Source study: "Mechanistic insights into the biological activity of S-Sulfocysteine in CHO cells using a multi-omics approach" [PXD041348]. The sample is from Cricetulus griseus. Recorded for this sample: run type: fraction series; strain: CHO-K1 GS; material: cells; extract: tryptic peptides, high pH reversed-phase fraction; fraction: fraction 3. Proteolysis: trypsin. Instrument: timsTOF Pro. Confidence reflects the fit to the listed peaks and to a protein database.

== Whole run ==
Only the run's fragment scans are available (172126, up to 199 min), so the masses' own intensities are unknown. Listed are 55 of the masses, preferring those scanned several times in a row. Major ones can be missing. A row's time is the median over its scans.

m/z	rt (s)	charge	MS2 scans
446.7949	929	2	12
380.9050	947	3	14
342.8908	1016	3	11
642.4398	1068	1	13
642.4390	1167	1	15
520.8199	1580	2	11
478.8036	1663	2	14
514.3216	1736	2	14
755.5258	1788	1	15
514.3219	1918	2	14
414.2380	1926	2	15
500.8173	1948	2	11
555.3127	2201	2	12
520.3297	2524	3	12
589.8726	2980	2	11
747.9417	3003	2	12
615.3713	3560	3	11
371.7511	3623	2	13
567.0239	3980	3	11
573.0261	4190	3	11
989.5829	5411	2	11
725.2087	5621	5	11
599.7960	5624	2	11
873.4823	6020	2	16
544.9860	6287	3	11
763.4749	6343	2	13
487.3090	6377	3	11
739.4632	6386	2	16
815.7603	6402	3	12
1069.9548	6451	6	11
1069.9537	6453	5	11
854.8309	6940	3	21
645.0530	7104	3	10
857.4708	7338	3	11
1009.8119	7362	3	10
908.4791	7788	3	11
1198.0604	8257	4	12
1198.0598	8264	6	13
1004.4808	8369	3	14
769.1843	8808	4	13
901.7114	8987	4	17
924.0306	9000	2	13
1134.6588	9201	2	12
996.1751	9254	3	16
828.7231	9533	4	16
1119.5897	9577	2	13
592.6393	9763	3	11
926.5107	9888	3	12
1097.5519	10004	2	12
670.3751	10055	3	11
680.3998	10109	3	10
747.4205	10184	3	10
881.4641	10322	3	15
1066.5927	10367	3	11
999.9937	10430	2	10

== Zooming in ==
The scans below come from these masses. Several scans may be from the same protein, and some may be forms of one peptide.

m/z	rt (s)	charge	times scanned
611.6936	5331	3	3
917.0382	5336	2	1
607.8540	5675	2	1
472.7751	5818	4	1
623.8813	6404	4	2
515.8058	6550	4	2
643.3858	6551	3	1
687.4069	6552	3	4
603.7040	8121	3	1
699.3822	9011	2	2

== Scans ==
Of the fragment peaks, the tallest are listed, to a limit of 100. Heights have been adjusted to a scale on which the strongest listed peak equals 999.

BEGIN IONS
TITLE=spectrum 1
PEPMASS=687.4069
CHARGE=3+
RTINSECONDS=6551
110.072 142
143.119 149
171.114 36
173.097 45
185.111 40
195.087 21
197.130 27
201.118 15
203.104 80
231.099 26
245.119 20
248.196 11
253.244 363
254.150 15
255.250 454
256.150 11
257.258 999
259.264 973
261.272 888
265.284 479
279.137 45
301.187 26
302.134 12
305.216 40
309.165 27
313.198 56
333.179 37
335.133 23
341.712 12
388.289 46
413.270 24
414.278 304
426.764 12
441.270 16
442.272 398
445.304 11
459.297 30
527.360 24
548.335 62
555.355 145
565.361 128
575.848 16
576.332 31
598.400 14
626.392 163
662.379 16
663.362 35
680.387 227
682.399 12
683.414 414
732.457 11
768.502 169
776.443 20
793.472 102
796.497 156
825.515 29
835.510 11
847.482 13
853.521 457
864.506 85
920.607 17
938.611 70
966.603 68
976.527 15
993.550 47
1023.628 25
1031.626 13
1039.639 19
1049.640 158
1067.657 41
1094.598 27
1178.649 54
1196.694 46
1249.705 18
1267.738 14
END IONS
Top candidate: [+304.2071]-HLAGLGLTEAIDK[+304.2071]N (confidence 99%)
Source protein: Serpin H1 (I79_021710, G3IDD4)
Identified fragments: immonium H (110.072), int(TEA) (302.134), tag ion (305.216), a1 (414.278), b1 (442.272), a2 (527.360), y2-NH3 (548.335), b2 (555.355), y2 (565.361), a3 (598.400), b3 (626.392), y3-H2O (662.379), y3-NH3 (663.362), y3 (680.387), b4 (683.414), int(AIDK[+304.2071]) (732.457), a5 (768.502), y4-NH3 (776.443), y4 (793.472), b5 (796.497), b6-H2O (835.510), y5-NH3 (847.482), b6 (853.521), y5 (864.506), a7 (938.611), b7 (966.603), y6-NH3 (976.527), y6 (993.550), b8-H2O (1049.640), b8 (1067.657), y7 (1094.598), b9 (1196.694), b10 (1267.738)

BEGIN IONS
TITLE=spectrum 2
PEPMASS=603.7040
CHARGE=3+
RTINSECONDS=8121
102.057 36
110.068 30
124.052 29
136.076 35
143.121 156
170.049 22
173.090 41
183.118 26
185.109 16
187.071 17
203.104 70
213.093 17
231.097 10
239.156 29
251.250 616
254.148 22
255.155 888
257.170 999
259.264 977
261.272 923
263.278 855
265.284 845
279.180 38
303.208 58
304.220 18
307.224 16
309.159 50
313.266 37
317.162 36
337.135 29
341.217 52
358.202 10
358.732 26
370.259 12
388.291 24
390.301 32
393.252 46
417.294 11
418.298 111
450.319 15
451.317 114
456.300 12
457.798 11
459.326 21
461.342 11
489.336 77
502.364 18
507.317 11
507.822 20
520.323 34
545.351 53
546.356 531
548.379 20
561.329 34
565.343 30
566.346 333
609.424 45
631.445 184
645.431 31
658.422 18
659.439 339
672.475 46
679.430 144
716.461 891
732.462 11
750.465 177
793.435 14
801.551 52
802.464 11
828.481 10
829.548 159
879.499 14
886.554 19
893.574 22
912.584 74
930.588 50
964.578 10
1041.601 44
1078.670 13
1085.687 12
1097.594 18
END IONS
Top candidate: [+304.2071]-LAGLGLTEAIDK[+304.2071] (confidence 99%)
Source protein: Serpin H1 (I79_021710, G3IDD4)
Identified fragments: int(GLGL) (341.217), a1 (390.301), b1 (418.298), y1 (451.317), a2 (461.342), b2 (489.336), b3 (546.356), y2 (566.346), a4 (631.445), b4 (659.439), y3 (679.430), b5 (716.461), y4-H2O (732.462), y4 (750.465), a6 (801.551), b6 (829.548), b7-H2O (912.584), b7 (930.588)

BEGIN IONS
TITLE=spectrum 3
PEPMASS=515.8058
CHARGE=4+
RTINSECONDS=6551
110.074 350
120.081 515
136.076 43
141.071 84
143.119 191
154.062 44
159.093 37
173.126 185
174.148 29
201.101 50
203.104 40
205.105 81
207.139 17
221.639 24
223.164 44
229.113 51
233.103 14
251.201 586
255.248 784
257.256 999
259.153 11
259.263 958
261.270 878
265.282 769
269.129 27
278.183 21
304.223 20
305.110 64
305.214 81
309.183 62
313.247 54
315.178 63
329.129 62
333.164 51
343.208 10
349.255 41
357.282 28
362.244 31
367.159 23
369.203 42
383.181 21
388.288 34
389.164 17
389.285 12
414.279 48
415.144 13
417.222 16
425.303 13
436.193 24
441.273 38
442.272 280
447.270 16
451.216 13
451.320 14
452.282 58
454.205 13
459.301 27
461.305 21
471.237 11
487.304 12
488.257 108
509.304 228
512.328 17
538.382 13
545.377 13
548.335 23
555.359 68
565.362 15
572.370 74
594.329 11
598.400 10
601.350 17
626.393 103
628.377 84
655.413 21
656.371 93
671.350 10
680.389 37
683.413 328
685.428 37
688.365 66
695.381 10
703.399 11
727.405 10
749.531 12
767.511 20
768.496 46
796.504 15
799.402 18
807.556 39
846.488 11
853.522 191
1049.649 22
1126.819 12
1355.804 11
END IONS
The same neutral mass as scan 1, at another charge and at about the same time. Shared peaks include scan 1's b1, b2, b3, b4, b5, b6, y2 and y3.
Top candidate: [+304.2071]-HLAGLGLTEAIDK[+304.2071]N (confidence 80%)
Source protein: Serpin H1 (I79_021710, G3IDD4), if the peptide is right
Identified fragments: immonium H (110.074), b1(2+) (221.639), b2(2+) (278.183), tag ion (305.214), a1 (414.279), b1 (442.272), y2-NH3 (548.335), b2 (555.359), y2 (565.362), a3 (598.400), b3 (626.393), y3 (680.389), b4 (683.413), b5 (796.504), y5-H2O (846.488), b6 (853.522), b8-H2O (1049.649)

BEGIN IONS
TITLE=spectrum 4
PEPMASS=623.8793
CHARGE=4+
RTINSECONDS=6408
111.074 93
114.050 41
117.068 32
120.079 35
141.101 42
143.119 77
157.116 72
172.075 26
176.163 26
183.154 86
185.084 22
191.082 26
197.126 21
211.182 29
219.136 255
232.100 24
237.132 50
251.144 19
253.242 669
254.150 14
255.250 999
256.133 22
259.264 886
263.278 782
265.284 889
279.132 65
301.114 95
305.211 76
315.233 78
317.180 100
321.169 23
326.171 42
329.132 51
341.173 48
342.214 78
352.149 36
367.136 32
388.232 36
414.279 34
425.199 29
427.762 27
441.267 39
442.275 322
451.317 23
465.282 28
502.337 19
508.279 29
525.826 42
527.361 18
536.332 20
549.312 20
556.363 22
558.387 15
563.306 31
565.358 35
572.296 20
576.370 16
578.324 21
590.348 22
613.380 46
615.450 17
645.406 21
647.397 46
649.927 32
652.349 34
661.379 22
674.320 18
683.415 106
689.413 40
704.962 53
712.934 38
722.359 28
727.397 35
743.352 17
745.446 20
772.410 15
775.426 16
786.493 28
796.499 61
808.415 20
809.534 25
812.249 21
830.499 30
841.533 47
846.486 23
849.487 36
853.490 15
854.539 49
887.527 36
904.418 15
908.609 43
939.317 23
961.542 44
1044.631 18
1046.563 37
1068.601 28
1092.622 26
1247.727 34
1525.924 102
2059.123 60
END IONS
Against scan 1, this peptide measures about 432.29 Da heavier. Recurring here: that scan's b1, b4 and b5.
Top candidate: [+304.2071]-HLAGLGLTEAIDK[+304.2071]NK[+304.2071] (confidence 90%)
Source protein: Serpin H1 (I79_021710, G3IDD4)
Identified fragments: b4(2+) (342.214), a1 (414.279), b1 (442.275), y1 (451.317), a2 (527.361), y2 (565.358), y5(2+) (613.380), b4 (683.415), b5 (796.499)

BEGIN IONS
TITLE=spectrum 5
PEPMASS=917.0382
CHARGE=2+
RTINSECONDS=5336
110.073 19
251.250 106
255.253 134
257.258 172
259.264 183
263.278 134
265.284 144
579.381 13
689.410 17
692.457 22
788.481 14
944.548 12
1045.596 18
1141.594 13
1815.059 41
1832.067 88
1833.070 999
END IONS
Top candidate: [+304.2071]-GVVEVTHDLQK[+304.2071] (confidence 90%)
Source protein: Serpin H1 (I79_021710, G3IDD4)
Identified fragments: immonium H (110.073), y2 (579.381), b4 (689.410), y3 (692.457), b5 (788.481), y5 (944.548), y6 (1045.596), prec (1833.070)

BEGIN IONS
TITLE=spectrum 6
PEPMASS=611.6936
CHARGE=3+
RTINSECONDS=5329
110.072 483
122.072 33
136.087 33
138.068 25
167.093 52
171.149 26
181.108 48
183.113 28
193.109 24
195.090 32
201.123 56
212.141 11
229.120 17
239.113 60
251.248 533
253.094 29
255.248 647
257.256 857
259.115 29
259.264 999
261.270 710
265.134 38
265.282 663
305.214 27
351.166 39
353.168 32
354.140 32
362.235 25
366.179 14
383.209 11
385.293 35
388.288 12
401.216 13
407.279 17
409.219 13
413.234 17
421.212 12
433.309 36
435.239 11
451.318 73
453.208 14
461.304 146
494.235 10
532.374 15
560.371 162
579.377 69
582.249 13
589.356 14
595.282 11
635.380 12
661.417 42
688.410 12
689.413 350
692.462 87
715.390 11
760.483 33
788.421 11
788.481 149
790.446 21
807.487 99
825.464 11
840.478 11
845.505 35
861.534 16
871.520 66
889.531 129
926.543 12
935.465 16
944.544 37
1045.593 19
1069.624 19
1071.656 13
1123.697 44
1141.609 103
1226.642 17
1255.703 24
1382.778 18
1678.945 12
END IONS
Same neutral mass as scan 5, at another charge and at about the same time. Shared peaks include scan 5's b4, b5, y2, y3, y5 and y6.
Top candidate: [+304.2071]-GVVEVTHDLQK[+304.2071] (confidence 99%)
Source protein: Serpin H1 (I79_021710, G3IDD4)
Identified fragments: immonium H (110.072), tag ion (305.214), int(THD) (354.140), b1 (362.235), int(HDL) (366.179), a2 (433.309), y1 (451.318), int(VTHD) (453.208), b2 (461.304), int(HDLQ) (494.235), a3 (532.374), b3 (560.371), y2 (579.377), a4 (661.417), b4 (689.413), y3 (692.462), a5 (760.483), b5 (788.481), y4 (807.487), a6 (861.534), b6-H2O (871.520), b6 (889.531), y5-H2O (926.543), y5 (944.544), y6 (1045.593), b8 (1141.609), y8-H2O (1255.703)

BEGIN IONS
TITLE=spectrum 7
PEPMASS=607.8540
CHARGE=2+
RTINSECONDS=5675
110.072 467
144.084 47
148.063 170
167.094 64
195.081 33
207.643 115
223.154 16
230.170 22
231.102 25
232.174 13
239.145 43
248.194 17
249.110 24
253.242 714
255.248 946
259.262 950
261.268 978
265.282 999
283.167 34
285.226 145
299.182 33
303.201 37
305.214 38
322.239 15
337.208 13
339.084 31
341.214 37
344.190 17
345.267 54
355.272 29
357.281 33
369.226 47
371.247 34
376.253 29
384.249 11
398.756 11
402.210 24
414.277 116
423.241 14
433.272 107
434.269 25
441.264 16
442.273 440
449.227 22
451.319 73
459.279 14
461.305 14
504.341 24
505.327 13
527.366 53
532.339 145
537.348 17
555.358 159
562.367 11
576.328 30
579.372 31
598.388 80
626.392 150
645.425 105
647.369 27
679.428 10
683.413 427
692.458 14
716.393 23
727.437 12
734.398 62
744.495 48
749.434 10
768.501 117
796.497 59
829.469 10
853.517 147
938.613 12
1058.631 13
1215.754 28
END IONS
Against scan 1, the neutral mass is about 845.51 Da lighter. Shared peaks include that scan's b1, b2, b3, b4, b5 and b6.
Top candidate: [+304.2071]-HLAGLGLTE (confidence 99%)
Source protein: Serpin H1 (I79_021710, G3IDD4)
Identified fragments: immonium H (110.072), y1 (148.063), y2-H2O (231.102), y2 (249.110), tag ion (305.214), b5(2+) (398.756), a1 (414.277), b1 (442.273), a2 (527.366), b2-H2O (537.348), b2 (555.358), a3 (598.388), b3 (626.392), b4 (683.413), a5 (768.501), b5 (796.497), b6 (853.517)

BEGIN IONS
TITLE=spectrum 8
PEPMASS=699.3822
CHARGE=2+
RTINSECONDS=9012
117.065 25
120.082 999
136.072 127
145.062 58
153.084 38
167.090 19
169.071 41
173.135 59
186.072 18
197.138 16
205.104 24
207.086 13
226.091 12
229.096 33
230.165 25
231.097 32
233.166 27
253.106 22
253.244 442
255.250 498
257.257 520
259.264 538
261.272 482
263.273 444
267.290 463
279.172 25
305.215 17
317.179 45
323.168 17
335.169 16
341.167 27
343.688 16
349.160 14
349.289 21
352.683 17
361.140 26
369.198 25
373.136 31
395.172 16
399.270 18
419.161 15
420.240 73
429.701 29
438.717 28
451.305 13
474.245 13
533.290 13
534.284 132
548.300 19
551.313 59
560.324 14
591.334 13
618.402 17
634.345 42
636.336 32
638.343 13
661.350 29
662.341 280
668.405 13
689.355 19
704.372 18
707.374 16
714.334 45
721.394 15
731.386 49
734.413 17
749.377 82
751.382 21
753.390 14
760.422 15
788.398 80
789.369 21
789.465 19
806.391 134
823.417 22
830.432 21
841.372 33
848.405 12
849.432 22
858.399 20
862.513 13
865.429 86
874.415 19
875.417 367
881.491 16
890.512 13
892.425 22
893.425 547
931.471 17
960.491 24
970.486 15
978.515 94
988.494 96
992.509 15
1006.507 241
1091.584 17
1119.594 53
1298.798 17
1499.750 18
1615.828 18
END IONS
Top candidate: [+304.2071]-DNQSGSLLFI (confidence 99%)
Source protein: Serpin H1 (I79_021710, G3IDD4)
Identified fragments: immonium F (120.082), y2 (279.172), tag ion (305.215), b1 (420.240), b2 (534.284), a3 (634.345), b3 (662.341), b4 (749.377), b5-NH3 (789.369), b5 (806.391), a6 (865.429), b6-H2O (875.417), b6 (893.425), y9 (978.515), b7-H2O (988.494), b7 (1006.507), b8 (1119.594)

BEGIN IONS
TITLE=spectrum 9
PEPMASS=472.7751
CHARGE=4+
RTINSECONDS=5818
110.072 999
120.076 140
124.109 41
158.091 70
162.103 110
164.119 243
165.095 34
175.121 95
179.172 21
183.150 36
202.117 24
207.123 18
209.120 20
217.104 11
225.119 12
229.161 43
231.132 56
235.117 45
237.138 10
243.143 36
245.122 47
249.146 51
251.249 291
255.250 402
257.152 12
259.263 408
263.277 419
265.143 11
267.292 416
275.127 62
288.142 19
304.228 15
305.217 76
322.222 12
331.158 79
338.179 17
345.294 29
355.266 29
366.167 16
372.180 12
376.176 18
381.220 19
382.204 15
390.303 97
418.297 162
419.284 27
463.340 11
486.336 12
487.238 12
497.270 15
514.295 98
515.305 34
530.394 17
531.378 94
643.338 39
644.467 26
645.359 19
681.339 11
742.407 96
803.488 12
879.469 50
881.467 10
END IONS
Top candidate: [+304.2071]-IILMPHHVEPLER (confidence 99%)
Source protein: Serpin H1 (I79_021710, G3IDD4)
Identified fragments: immonium H (110.072), y1-NH3 (158.091), y1 (175.121), a1 (390.303), b1 (418.297), y4-NH3 (497.270), y4 (514.295), b2 (531.378), y5 (643.338), b3 (644.467), y6 (742.407), y7 (879.469)

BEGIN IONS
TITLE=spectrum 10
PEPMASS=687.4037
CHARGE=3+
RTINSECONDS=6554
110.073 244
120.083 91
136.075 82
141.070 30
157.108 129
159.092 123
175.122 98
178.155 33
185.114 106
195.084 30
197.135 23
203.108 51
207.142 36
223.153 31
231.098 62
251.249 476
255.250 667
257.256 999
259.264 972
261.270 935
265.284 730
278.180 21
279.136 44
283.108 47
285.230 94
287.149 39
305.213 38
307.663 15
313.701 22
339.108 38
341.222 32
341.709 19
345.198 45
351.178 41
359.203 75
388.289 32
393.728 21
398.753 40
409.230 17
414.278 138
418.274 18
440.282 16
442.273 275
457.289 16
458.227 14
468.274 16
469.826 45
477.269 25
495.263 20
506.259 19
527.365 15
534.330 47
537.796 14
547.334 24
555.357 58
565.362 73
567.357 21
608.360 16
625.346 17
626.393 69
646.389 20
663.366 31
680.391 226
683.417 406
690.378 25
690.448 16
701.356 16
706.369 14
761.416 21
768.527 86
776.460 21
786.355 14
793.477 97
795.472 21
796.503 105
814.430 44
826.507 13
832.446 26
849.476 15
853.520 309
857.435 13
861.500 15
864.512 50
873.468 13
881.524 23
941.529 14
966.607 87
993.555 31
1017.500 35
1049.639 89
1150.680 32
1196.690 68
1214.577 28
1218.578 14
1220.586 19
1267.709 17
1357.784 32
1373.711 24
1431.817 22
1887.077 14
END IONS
The same precursor as scan 1 and at about the same time. Recurring here: that scan's b6, b7, b9, y2, y3, y4, y5 and y6.
Top candidate: [+304.2071]-HLAGLGLTEAIDK[+304.2071]N (confidence 99%)
Source protein: Serpin H1 (I79_021710, G3IDD4)
Identified fragments: immonium H (110.073), b2(2+) (278.180), tag ion (305.213), b3(2+) (313.701), b5(2+) (398.753), a1 (414.278), b1 (442.273), a2 (527.365), b8(2+) (534.330), b2 (555.357), y2 (565.362), b3 (626.393), y3-NH3 (663.366), y3 (680.391), b4 (683.417), y4 (793.477), b5 (796.503), b6 (853.520), y5 (864.512), b7 (966.607), y6 (993.555), b8-H2O (1049.639), b9 (1196.690)

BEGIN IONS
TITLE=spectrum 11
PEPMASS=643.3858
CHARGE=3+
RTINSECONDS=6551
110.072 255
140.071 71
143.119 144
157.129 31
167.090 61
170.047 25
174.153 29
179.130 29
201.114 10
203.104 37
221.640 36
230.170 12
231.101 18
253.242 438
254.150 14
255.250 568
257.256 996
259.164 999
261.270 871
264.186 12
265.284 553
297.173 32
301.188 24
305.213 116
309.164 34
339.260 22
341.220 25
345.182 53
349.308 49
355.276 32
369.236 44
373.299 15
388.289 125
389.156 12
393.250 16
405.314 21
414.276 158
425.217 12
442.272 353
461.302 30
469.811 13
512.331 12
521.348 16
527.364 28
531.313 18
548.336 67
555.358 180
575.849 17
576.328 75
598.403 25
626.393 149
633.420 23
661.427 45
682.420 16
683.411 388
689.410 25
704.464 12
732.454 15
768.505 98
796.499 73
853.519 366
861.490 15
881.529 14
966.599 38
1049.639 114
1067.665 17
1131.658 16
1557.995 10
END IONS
Compared with scan 10, the neutral mass is about 132.05 Da lighter. The peaks in common include scan 10's b1, b2, b3, b4, b5, b6 and b7. Moved by the same mass: scan 10's y3 to 548.336 (y2 here), y4 to 661.427 (y3 here), y5 to 732.454 (y4 here), y6 to 861.490 (y5 here).
Top candidate: [+304.2071]-HLAGLGLTEAID[-18.0106]K[+304.2071] (confidence 90%)
Source protein: Serpin H1 (I79_021710, G3IDD4)
Identified fragments: immonium H (110.072), b1(2+) (221.640), tag ion (305.213), int(GLGL) (341.220), a1 (414.276), b1 (442.272), a2 (527.364), y2-NH3 (531.313), y2 (548.336), b2 (555.358), a3 (598.403), b3 (626.393), y3 (661.427), b4 (683.411), y4 (732.454), a5 (768.505), b5 (796.499), b6 (853.519), y5 (861.490), b7 (966.599), b8-H2O (1049.639), b8 (1067.665)

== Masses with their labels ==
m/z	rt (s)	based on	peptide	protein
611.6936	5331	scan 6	[+304.2071]-GVVEVTHDLQK[+304.2071]	Serpin H1 (G3IDD4)
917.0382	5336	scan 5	[+304.2071]-GVVEVTHDLQK[+304.2071]	Serpin H1 (G3IDD4)
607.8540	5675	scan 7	[+304.2071]-HLAGLGLTE	Serpin H1 (G3IDD4)
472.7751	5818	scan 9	[+304.2071]-IILMPHHVEPLER	Serpin H1 (G3IDD4)
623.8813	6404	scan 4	[+304.2071]-HLAGLGLTEAIDK[+304.2071]NK[+304.2071]	Serpin H1 (G3IDD4)
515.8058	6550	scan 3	[+304.2071]-HLAGLGLTEAIDK[+304.2071]N (uncertain)	Serpin H1 (G3IDD4), if the peptide is right
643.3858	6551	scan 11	[+304.2071]-HLAGLGLTEAID[-18.0106]K[+304.2071]	Serpin H1 (G3IDD4)
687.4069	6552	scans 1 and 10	[+304.2071]-HLAGLGLTEAIDK[+304.2071]N	Serpin H1 (G3IDD4)
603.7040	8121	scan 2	[+304.2071]-LAGLGLTEAIDK[+304.2071]	Serpin H1 (G3IDD4)
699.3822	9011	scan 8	[+304.2071]-DNQSGSLLFI	Serpin H1 (G3IDD4)

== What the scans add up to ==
- Scans 1, 2, 4, 5, 6, 7, 8, 9, 10 and 11: 8 peptides of Serpin H1 (I79_021710, G3IDD4). These scans cover residues 267-279, 308-333 and 393-402 of its 417 residues. Scan 3 may belong here too.